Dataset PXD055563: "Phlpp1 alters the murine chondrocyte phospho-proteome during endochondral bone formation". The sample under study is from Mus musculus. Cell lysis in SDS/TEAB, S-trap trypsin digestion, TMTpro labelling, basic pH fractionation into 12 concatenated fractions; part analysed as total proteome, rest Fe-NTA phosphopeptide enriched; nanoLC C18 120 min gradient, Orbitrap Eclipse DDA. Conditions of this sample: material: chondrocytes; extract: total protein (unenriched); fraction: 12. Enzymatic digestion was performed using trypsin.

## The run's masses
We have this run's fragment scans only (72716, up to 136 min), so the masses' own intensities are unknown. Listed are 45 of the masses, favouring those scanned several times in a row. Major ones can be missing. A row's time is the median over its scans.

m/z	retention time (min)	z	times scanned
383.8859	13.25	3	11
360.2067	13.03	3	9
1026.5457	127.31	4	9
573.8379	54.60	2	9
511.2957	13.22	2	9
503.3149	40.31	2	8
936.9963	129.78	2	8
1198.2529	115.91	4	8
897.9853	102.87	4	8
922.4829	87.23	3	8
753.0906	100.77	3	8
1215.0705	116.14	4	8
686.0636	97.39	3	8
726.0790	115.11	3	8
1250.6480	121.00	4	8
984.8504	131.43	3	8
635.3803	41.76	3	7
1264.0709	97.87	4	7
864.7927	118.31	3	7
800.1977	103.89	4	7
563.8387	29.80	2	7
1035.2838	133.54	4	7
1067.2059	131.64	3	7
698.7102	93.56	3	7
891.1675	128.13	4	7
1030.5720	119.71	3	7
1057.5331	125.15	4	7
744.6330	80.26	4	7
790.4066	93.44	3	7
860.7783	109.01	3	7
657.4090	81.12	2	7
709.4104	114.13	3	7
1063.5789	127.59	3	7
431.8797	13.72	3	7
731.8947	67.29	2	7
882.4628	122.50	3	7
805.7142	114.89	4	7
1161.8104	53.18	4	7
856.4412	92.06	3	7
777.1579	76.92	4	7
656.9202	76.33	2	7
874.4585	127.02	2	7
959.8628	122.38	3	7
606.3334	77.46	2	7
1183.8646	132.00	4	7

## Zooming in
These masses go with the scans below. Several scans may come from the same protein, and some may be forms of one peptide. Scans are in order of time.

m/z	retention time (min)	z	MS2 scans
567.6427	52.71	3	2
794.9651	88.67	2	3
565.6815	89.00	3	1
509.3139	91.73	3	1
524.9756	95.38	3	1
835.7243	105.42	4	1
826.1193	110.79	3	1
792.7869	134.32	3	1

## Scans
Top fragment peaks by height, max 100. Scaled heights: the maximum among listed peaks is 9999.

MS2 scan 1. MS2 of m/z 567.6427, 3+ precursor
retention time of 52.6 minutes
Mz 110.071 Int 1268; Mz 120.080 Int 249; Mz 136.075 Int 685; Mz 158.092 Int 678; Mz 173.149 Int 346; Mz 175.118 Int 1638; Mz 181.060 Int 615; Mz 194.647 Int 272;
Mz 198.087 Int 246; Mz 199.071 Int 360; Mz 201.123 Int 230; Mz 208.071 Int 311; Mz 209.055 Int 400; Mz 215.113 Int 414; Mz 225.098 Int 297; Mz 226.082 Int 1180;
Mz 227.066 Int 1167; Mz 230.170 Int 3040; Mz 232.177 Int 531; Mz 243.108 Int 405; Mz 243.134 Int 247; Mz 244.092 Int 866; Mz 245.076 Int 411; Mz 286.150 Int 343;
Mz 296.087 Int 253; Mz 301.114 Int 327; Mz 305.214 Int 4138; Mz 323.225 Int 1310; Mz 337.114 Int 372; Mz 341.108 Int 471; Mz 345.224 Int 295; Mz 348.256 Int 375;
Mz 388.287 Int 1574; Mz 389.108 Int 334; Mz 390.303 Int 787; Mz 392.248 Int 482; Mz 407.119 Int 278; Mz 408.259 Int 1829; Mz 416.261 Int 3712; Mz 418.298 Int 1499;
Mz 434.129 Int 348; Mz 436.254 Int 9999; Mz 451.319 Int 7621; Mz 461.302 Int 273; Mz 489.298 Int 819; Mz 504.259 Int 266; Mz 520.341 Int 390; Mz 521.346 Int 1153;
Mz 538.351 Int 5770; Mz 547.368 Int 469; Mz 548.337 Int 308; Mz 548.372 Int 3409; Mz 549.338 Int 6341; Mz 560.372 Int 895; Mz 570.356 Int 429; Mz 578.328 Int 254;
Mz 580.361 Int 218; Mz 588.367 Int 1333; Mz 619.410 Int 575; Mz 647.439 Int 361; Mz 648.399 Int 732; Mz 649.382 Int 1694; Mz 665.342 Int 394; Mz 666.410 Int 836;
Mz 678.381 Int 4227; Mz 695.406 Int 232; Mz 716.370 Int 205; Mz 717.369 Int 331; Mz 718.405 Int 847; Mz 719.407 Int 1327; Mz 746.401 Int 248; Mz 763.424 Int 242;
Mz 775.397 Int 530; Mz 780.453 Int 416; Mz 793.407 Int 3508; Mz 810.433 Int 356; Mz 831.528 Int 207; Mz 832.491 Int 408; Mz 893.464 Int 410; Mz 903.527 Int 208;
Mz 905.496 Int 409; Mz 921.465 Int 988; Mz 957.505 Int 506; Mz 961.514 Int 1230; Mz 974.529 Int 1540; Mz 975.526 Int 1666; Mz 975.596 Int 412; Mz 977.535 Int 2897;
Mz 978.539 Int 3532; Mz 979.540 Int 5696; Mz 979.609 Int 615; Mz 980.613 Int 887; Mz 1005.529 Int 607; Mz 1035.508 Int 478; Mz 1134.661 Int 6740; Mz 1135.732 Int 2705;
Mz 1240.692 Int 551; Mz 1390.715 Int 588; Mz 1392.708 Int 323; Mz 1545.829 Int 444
Fragment annotation:
| m/z | ion |
|---|---|
| 451.32 | y1 +K[TMTpro] |
| 538.35 | y2 +S |
| 666.41 | y3 +Q |
| 780.45 | y4 +N |
| 436.25 | b1 +[TMTpro]-M |
| 549.34 | b2 +I |
| 678.38 | b3 +E |
| 793.41 | b4 +D |
| 921.47 | b5 +Q |
| 1035.51 | b6 +N |
| 520.34 | y2-H2O |
| 648.40 | y3-H2O |
| 649.38 | y3-NH3 |
| 763.42 | y4-NH3 |
| 1005.53 | y6-H2O |
| 775.40 | b4-H2O |
| 408.26 | a1 |
| 521.35 | a2 |
| 305.21 | whole tag |
Rank 1: [TMTpro]-MIEDQNQSK[TMTpro]
Assignment confidence: 0.99

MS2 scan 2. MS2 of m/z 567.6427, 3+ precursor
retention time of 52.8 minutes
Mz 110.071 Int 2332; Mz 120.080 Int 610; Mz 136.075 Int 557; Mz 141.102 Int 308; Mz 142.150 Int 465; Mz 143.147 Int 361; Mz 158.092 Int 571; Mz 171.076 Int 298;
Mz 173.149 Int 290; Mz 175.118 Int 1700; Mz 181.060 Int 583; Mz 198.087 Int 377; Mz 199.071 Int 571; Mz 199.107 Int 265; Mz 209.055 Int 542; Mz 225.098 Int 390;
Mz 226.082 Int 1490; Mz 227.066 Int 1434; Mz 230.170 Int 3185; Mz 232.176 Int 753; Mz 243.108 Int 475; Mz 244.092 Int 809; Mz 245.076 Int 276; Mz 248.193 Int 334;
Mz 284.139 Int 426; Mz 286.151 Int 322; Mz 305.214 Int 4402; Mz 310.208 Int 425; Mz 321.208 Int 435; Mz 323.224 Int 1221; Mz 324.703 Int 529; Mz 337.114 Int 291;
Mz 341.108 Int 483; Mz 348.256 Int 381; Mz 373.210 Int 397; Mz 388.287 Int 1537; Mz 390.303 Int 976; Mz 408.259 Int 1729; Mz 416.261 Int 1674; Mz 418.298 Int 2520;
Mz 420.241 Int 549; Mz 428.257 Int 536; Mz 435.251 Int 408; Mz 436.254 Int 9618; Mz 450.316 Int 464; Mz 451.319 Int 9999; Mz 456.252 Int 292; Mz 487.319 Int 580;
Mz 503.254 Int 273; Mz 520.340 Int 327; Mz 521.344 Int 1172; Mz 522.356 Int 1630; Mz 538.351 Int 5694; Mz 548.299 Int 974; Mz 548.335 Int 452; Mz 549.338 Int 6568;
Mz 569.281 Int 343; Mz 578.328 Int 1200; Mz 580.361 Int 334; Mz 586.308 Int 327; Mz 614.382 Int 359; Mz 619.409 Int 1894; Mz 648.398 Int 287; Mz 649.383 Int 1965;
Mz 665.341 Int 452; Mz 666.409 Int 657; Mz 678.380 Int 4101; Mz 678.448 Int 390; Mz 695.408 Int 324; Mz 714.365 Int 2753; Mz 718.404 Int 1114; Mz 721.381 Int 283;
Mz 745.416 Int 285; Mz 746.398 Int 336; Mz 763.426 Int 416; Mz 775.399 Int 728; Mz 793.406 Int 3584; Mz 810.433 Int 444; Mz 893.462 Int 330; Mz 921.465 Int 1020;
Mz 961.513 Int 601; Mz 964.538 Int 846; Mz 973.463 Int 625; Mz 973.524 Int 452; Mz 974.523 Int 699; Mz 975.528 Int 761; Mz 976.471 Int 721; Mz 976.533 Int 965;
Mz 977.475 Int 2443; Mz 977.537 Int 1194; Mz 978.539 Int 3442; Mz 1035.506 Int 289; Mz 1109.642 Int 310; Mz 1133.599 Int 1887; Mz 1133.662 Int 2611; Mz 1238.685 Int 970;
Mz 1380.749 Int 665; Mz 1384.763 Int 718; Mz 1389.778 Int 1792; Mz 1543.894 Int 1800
The same precursor as scan 1 and at about the same time. Shared peaks include that scan's b2, b3, b4, b5, b6, y1, y2 and y3.
Fragment annotation:
| m/z | ion |
|---|---|
| 451.32 | y1 +K[TMTpro] |
| 538.35 | y2 +S |
| 666.41 | y3 +Q |
| 436.25 | b1 +[TMTpro]-M |
| 549.34 | b2 +I |
| 678.38 | b3 +E |
| 793.41 | b4 +D |
| 921.47 | b5 +Q |
| 1035.51 | b6 +N |
| 520.34 | y2-H2O |
| 648.40 | y3-H2O |
| 649.38 | y3-NH3 |
| 324.70 | y3-H2O^2 |
| 763.43 | y4-NH3 |
| 775.40 | b4-H2O |
| 408.26 | a1 |
| 521.34 | a2 |
| 305.21 | whole tag |
Rank 1: [TMTpro]-MIEDQNQSK[TMTpro]
Assignment confidence: 0.99

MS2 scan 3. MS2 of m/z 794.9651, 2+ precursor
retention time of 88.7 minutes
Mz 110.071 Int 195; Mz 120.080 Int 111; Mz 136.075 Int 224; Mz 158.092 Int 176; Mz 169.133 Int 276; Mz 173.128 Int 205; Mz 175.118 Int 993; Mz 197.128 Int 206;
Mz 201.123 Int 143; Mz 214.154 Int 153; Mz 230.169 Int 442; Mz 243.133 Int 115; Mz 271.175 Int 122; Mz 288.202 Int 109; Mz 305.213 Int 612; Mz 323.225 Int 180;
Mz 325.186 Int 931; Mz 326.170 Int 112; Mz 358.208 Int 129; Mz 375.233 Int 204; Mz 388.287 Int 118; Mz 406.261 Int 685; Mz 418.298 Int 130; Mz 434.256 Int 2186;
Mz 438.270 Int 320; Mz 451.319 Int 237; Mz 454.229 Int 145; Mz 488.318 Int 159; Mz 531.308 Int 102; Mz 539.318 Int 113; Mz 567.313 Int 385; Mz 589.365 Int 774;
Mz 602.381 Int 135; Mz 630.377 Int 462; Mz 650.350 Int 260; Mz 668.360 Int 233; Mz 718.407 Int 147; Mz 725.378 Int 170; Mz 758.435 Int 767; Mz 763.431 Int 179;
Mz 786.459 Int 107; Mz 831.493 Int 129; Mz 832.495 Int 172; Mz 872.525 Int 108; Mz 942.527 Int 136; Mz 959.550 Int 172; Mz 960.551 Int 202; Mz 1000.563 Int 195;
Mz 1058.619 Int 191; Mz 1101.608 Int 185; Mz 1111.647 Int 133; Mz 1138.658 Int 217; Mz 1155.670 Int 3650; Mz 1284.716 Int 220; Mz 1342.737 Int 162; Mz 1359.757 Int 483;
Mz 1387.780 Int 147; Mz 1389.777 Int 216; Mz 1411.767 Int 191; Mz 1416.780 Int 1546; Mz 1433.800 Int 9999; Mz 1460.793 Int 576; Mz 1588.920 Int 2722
Fragment annotation:
| m/z | ion |
|---|---|
| 175.12 | y1 +R |
| 288.20 | y2 +I |
| 375.23 | y3 +S |
| 488.32 | y4 +L |
| 589.37 | y5 +T |
| 718.41 | y6 +E |
| 831.49 | y7 +L |
| 959.55 | y8 +Q |
| 1058.62 | y9 +V |
| 1155.67 | y10 +P |
| 434.26 | b1 +[TMTpro]-E |
| 531.31 | b2 +P |
| 630.38 | b3 +V |
| 758.44 | b4 +Q |
| 1000.56 | b6 +LE |
| 1101.61 | b7 +T |
| 158.09 | y1-NH3 |
| 271.18 | y2-NH3 |
| 358.21 | y3-NH3 |
| 942.53 | y8-NH3 |
| 406.26 | a1 |
| 602.38 | a3 |
| 1588.92 | precursor |
| 325.19 | int. PVQ |
| 438.27 | int. PVQL |
| 567.31 | int. PVQLE |
| 668.36 | int. PVQLET |
| 305.21 | whole tag |
| 960.55 | y8 M+1 |
Rank 1: [TMTpro]-EPVQLETLSIR
Assignment confidence: 0.99

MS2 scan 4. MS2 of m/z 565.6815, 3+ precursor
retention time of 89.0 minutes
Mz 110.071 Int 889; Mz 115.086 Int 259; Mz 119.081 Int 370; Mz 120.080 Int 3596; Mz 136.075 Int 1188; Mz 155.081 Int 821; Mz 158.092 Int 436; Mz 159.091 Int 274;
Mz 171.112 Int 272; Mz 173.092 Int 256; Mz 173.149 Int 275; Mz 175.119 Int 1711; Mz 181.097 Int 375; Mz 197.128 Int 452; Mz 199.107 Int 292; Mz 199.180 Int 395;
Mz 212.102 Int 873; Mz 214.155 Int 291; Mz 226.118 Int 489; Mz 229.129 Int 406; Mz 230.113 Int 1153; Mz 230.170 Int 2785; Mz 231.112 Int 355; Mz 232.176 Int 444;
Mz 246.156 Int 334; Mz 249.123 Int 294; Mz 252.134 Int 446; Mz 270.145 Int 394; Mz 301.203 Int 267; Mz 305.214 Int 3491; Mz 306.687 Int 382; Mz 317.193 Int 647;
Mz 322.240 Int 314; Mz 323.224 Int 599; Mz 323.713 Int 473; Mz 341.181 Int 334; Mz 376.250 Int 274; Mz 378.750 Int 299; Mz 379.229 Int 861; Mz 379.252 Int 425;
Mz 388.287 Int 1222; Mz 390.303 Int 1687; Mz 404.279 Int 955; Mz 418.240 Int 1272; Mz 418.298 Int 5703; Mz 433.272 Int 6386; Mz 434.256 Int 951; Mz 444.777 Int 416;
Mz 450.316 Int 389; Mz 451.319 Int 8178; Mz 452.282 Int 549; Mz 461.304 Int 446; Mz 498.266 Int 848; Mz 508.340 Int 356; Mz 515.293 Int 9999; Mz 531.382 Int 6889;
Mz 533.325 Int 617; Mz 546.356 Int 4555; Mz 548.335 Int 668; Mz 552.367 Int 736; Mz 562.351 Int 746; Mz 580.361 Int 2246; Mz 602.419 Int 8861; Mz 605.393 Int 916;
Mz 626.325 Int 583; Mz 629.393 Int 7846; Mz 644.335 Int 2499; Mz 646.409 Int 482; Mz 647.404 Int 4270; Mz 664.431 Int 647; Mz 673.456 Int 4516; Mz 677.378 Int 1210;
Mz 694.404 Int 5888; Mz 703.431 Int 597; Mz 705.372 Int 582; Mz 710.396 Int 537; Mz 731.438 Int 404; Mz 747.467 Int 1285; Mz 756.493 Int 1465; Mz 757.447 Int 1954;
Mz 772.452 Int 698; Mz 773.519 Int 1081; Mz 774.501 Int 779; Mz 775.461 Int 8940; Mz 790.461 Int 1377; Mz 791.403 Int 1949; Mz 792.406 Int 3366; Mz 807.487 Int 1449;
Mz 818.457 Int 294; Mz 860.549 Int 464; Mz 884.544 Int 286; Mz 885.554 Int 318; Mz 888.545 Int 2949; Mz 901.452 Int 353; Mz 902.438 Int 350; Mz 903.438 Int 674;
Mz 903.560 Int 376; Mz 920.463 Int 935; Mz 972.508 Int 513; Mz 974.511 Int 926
Fragment annotation:
| m/z | ion |
|---|---|
| 451.32 | y1 +K[TMTpro] |
| 580.36 | y2 +E |
| 694.40 | y3 +N |
| 807.49 | y4 +I |
| 433.27 | b1 +[TMTpro]-Q |
| 546.36 | b2 +L |
| 647.40 | b3 +T |
| 775.46 | b4 +Q |
| 888.55 | b5 +L |
| 562.35 | y2-H2O |
| 677.38 | y3-NH3 |
| 790.46 | y4-NH3 |
| 629.39 | b3-H2O |
| 757.45 | b4-H2O |
| 747.47 | a4 |
| 860.55 | a5 |
| 305.21 | whole tag |
Rank 1: [TMTpro]-QLTQLINEK[TMTpro]
Assignment confidence: 0.99
Probably co-isolated: [TMTpro]-ILAATQFEPTAAR, 3+, precursor 564.99. Ions: y1 175.12, y2 246.16, y3 317.19, y4 418.24, y5 515.29, b2 531.38, b3 602.42, y6 644.34, b4 673.46, b5 774.50, y7 791.40

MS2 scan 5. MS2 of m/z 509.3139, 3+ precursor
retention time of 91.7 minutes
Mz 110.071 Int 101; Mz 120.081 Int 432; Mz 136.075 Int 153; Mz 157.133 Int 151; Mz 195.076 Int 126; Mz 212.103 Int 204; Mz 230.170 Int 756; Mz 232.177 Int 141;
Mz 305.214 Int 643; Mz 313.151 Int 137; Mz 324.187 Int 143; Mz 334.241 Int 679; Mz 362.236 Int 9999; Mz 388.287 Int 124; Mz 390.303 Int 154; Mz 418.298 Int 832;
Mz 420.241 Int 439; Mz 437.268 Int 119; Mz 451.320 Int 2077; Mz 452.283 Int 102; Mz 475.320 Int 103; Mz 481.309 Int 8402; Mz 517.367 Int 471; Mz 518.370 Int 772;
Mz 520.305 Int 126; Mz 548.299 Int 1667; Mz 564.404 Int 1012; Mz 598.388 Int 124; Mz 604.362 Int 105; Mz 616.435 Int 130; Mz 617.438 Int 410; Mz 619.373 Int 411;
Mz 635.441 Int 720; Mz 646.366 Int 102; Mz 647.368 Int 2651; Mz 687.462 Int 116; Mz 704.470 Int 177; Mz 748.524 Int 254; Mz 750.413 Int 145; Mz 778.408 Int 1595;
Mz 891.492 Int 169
Fragment annotation:
| m/z | ion |
|---|---|
| 451.32 | y1 +K[TMTpro] |
| 564.40 | y2 +L |
| 635.44 | y3 +A |
| 748.52 | y4 +L |
| 420.24 | b1 +[TMTpro]-D |
| 548.30 | b2 +Q |
| 647.37 | b3 +V |
| 778.41 | b4 +M |
| 891.49 | b5 +L |
| 481.31 | y6-NH3^2 |
| 520.31 | a2 |
| 619.37 | a3 |
| 750.41 | a4 |
| 305.21 | whole tag |
Rank 1: [TMTpro]-DQVMLALK[TMTpro]
Assignment confidence: 0.99

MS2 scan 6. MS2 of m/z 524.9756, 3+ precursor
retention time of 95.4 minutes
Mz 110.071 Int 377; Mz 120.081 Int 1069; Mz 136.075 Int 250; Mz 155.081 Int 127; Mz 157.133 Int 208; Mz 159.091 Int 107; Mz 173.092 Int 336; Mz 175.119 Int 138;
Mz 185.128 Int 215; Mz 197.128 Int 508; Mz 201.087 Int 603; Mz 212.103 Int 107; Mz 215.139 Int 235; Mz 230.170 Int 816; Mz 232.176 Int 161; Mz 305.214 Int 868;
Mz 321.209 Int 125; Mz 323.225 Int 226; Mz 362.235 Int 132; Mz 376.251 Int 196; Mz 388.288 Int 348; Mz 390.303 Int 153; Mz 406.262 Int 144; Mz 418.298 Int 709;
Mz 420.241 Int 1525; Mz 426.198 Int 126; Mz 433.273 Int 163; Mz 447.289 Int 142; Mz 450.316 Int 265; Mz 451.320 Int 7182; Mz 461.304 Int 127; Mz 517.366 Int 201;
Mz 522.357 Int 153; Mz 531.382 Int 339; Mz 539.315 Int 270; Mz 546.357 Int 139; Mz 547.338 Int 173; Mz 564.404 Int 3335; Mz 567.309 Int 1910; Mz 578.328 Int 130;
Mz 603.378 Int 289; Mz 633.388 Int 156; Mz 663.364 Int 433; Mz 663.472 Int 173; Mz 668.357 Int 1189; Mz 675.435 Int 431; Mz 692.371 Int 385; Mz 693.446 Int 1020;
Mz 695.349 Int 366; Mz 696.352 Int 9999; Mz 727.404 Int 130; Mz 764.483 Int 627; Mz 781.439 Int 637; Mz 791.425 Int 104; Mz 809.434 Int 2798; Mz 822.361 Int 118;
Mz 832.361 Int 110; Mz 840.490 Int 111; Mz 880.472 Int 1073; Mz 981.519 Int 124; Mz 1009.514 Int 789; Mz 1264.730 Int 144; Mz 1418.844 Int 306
Fragment annotation:
| m/z | ion |
|---|---|
| 451.32 | y1 +K[TMTpro] |
| 564.40 | y2 +L |
| 693.45 | y3 +E |
| 764.48 | y4 +A |
| 420.24 | b1 +[TMTpro]-D |
| 567.31 | b2 +F |
| 696.35 | b3 +E |
| 809.43 | b4 +I |
| 880.47 | b5 +A |
| 1009.51 | b6 +E |
| 675.44 | y3-H2O |
| 791.43 | b4-H2O |
| 539.32 | a2 |
| 668.36 | a3 |
| 781.44 | a4 |
| 981.52 | a6 |
| 157.13 | int. IA-CO |
| 173.09 | int. AE-CO |
| 185.13 | int. IA |
| 201.09 | int. AE |
| 120.08 | immonium F |
| 305.21 | whole tag |
Rank 1: [TMTpro]-DFEIAELK[TMTpro]
Assignment confidence: 0.99

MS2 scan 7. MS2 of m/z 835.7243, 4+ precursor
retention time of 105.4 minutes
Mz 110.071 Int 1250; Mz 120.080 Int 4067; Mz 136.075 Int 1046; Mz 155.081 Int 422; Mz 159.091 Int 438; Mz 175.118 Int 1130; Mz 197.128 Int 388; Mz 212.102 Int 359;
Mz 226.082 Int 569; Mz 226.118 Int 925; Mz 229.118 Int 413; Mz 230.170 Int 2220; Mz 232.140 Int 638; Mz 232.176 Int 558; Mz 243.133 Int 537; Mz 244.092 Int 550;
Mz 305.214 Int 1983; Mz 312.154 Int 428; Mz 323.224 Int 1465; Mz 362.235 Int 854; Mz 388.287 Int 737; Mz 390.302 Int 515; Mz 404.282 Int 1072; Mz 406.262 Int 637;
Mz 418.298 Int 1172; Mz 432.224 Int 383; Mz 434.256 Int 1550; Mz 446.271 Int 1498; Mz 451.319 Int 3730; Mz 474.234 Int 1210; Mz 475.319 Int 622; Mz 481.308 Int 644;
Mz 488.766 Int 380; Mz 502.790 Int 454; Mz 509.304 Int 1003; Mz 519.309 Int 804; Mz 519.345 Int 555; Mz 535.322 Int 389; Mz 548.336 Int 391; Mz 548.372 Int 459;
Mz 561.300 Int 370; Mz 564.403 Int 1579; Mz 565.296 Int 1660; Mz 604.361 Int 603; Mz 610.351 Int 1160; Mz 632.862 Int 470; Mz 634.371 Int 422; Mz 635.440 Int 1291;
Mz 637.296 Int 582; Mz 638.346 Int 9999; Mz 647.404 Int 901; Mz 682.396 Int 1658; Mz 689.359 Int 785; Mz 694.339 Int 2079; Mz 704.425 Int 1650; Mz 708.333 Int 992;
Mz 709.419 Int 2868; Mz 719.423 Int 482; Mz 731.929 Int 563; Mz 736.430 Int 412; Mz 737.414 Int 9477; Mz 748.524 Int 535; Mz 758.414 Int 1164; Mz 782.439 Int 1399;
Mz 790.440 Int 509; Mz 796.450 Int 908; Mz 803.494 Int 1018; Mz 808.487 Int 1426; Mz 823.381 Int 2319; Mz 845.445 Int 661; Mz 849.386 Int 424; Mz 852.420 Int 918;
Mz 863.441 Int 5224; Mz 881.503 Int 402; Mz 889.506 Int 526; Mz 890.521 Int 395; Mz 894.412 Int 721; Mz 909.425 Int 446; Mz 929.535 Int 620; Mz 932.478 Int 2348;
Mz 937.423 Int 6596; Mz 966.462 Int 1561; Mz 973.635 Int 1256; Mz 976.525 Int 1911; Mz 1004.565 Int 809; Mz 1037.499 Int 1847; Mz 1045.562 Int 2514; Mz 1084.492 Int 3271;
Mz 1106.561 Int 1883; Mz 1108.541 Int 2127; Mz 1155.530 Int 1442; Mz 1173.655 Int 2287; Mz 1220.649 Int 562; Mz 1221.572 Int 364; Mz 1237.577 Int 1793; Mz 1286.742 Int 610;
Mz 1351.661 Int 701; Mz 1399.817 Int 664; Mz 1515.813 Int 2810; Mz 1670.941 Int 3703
Fragment annotation:
| m/z | ion |
|---|---|
| 451.32 | y1 +K[TMTpro] |
| 564.40 | y2 +L |
| 635.44 | y3 +A |
| 748.52 | y4 +L |
| 973.64 | y6 +PQ |
| 404.28 | b1 +[TMTpro]-V |
| 548.34 | b3 +SG |
| 647.40 | b4 +V |
| 704.43 | b5 +G |
| 803.49 | b6 +V |
| 890.52 | b7 +S |
| 1004.57 | b9 +GG |
| 929.54 | b8-H2O |
| 305.21 | whole tag |
Rank 1: [TMTpro]-VSGVGVSGGVETVGPGGPGTPGGSLPQLALK[TMTpro]
Assignment confidence: 0.90
Probably co-isolated: [TMTpro]-EMEENFALEAANYQDTIGR, 3+, precursor 835.73. Ions: y1 175.12, y2 232.14, y4 446.27, y5 561.30, b2 565.30, y6 689.36, b3 694.34, b4 823.38, y7 852.42, b5 937.42, y8 966.46, y9 1037.50, b6 1084.49, y10 1108.54, b7 1155.53, y11 1237.58

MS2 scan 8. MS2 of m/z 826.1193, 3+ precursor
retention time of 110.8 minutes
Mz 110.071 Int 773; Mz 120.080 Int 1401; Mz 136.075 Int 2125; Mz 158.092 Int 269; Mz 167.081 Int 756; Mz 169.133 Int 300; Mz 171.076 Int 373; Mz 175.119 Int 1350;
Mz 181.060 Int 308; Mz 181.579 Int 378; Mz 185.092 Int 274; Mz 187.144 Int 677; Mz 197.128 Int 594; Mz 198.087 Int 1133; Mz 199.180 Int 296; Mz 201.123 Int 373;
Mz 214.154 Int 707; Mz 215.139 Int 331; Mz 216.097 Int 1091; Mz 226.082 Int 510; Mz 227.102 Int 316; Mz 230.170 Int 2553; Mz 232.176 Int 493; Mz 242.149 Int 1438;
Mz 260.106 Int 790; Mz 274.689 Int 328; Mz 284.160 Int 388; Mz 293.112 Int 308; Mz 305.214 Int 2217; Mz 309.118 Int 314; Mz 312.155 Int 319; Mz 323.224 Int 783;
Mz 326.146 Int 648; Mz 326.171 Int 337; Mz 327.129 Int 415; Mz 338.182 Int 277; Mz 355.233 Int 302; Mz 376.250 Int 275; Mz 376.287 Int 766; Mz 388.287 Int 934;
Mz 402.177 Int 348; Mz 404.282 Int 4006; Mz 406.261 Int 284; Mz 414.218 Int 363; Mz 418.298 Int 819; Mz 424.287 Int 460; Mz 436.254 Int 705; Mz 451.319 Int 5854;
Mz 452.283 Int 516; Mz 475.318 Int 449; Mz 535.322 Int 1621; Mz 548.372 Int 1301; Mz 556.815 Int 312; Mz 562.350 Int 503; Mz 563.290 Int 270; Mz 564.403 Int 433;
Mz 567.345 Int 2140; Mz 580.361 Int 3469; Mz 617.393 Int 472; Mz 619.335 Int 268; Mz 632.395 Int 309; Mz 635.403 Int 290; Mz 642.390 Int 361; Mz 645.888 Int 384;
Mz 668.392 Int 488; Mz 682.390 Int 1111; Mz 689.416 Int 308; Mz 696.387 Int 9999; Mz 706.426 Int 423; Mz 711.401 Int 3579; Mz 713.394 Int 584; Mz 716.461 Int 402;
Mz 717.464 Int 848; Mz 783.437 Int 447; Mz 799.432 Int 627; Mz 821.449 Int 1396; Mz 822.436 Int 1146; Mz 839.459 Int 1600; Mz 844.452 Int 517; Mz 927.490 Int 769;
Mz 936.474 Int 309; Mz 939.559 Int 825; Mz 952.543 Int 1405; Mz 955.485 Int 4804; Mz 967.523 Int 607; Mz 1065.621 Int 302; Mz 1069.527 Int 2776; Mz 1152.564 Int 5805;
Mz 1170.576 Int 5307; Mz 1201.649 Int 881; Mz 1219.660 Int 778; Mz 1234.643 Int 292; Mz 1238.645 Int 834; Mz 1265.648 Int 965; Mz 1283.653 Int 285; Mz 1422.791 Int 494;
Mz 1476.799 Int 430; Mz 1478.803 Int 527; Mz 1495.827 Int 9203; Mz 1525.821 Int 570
Fragment annotation:
| m/z | ion |
|---|---|
| 451.32 | y1 +K[TMTpro] |
| 580.36 | y2 +E |
| 711.40 | y3 +M |
| 839.46 | y4 +Q |
| 952.54 | y5 +L |
| 1065.62 | y6 +I |
| 404.28 | b1 +[TMTpro]-V |
| 567.35 | b2 +Y |
| 696.39 | b3 +E |
| 955.49 | b5 +MQ |
| 1069.53 | b6 +N |
| 1170.58 | b7 +T |
| 1283.65 | b8 +I |
| 562.35 | y2-H2O |
| 821.45 | y4-H2O |
| 822.44 | y4-NH3 |
| 1152.56 | b7-H2O |
| 1265.65 | b8-H2O |
| 376.29 | a1 |
| 668.39 | a3 |
| 927.49 | a5 |
| 187.14 | int. TI-CO |
| 197.13 | int. TI-H2O |
| 198.09 | int. NT-H2O |
| 214.15 | int. IQ-CO |
| 215.14 | int. TI |
| 216.10 | int. NT |
| 242.15 | int. IQ |
| 260.11 | int. MQ |
| 293.11 | int. YE |
| 355.23 | int. IQI |
| 136.08 | immonium Y |
| 305.21 | whole tag |
Rank 1: [TMTpro]-VYEMQNTIQILQMEK[TMTpro]
Assignment confidence: 0.99

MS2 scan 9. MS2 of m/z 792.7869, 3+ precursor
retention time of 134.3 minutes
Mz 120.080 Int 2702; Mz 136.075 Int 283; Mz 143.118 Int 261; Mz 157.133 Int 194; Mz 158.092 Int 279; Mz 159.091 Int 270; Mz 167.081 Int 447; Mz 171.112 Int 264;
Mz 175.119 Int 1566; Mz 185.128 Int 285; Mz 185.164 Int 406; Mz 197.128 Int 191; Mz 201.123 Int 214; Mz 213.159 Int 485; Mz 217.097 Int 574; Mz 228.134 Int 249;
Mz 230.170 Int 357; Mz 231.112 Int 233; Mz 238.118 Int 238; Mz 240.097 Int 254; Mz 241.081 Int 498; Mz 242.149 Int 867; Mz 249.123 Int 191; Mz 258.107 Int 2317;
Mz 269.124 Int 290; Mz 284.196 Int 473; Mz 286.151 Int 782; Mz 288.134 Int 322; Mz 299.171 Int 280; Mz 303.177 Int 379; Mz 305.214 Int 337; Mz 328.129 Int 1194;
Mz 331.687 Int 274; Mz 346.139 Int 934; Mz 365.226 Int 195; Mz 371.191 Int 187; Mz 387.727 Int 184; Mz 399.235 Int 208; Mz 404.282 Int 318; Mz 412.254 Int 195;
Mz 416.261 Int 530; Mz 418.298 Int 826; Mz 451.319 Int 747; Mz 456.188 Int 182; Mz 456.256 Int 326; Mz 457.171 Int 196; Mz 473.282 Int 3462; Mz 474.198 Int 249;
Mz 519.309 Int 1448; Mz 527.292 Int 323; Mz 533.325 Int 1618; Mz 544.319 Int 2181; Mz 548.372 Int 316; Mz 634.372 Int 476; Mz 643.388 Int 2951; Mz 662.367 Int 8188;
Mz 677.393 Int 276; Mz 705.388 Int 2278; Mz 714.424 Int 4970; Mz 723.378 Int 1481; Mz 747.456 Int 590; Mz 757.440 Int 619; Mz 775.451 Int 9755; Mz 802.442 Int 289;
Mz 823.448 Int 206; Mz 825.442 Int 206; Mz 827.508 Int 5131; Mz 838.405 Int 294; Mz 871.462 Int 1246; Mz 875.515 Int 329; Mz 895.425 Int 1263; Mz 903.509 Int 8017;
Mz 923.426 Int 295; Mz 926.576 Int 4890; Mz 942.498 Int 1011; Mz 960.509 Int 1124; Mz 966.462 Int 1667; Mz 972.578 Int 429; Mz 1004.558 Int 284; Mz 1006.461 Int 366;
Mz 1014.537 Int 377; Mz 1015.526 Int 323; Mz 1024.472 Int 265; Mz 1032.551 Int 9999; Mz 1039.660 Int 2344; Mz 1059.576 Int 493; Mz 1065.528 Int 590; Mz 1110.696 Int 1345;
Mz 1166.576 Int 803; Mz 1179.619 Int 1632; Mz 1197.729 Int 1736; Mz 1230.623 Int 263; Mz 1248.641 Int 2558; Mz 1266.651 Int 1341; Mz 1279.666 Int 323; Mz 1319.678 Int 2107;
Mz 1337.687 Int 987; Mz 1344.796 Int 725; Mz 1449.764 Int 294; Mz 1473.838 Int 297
Fragment annotation:
| m/z | ion |
|---|---|
| 175.12 | y1 +R |
| 303.18 | y2 +Q |
| 416.26 | y3 +L |
| 473.28 | y4 +G |
| 544.32 | y5 +A |
| 643.39 | y6 +V |
| 714.42 | y7 +A |
| 827.51 | y8 +L |
| 926.58 | y9 +V |
| 1039.66 | y10 +I |
| 1110.70 | y11 +A |
| 1197.73 | y12 +S |
| 1344.80 | y13 +F |
| 1473.84 | y14 +E |
| 418.30 | b1 +[TMTpro]-L |
| 533.33 | b2 +D |
| 662.37 | b3 +E |
| 775.45 | b4 +L |
| 903.51 | b5 +Q |
| 1032.55 | b6 +E |
| 1179.62 | b7 +F |
| 1266.65 | b8 +S |
| 1337.69 | b9 +A |
| 158.09 | y1-NH3 |
| 286.15 | y2-NH3 |
| 399.24 | y3-NH3 |
| 456.26 | y4-NH3 |
| 527.29 | y5-NH3 |
| 757.44 | b4-H2O |
| 1014.54 | b6-H2O |
| 1015.53 | b6-NH3 |
| 1248.64 | b8-H2O |
| 1319.68 | b9-H2O |
| 634.37 | a3 |
| 747.46 | a4 |
| 875.52 | a5 |
| 1004.56 | a6 |
| 143.12 | int. AV-CO |
| 157.13 | int. AI-CO |
| 171.11 | int. AV |
| 185.13 | int. AI |
| 185.16 | int. IV-CO |
| 213.16 | int. IV |
| 228.13 | int. VAG |
| 240.10 | int. QE-H2O |
| 242.15 | int. LQ |
| 258.11 | int. QE |
| 284.20 | int. AIV |
| 299.17 | int. GLQ |
| 371.19 | int. ELQ |
| 120.08 | immonium F |
| 305.21 | whole tag |
Rank 1: [TMTpro]-LDELQEFSAIVLAVAGLQR
Assignment confidence: 0.99

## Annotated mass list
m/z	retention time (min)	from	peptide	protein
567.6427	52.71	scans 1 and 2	[TMTpro]-MIEDQNQSK[TMTpro]	Trip11
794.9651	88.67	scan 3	[TMTpro]-EPVQLETLSIR	Snrpd1
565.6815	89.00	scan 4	[TMTpro]-QLTQLINEK[TMTpro]	Trip11
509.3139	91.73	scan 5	[TMTpro]-DQVMLALK[TMTpro]	Trip11
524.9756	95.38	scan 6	[TMTpro]-DFEIAELK[TMTpro]	Trip11
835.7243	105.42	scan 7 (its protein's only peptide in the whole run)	[TMTpro]-VSGVGVSGGVETVGPGGPGTPGGSLPQLALK[TMTpro]	Pex11b (rests on one peptide)
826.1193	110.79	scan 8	[TMTpro]-VYEMQNTIQILQMEK[TMTpro]	Trip11
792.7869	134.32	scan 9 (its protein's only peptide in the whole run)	[TMTpro]-LDELQEFSAIVLAVAGLQR	Hmbs (rests on one peptide)

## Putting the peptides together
- Scans 1, 2, 4, 5, 6 and 8: 5 peptides of Thyroid hormone receptor interactor 11 (Trip11, B2RY51). These scans cover residues 287-301, 769-776, 802-810, 915-923 and 1544-1551 of its 1976 residues.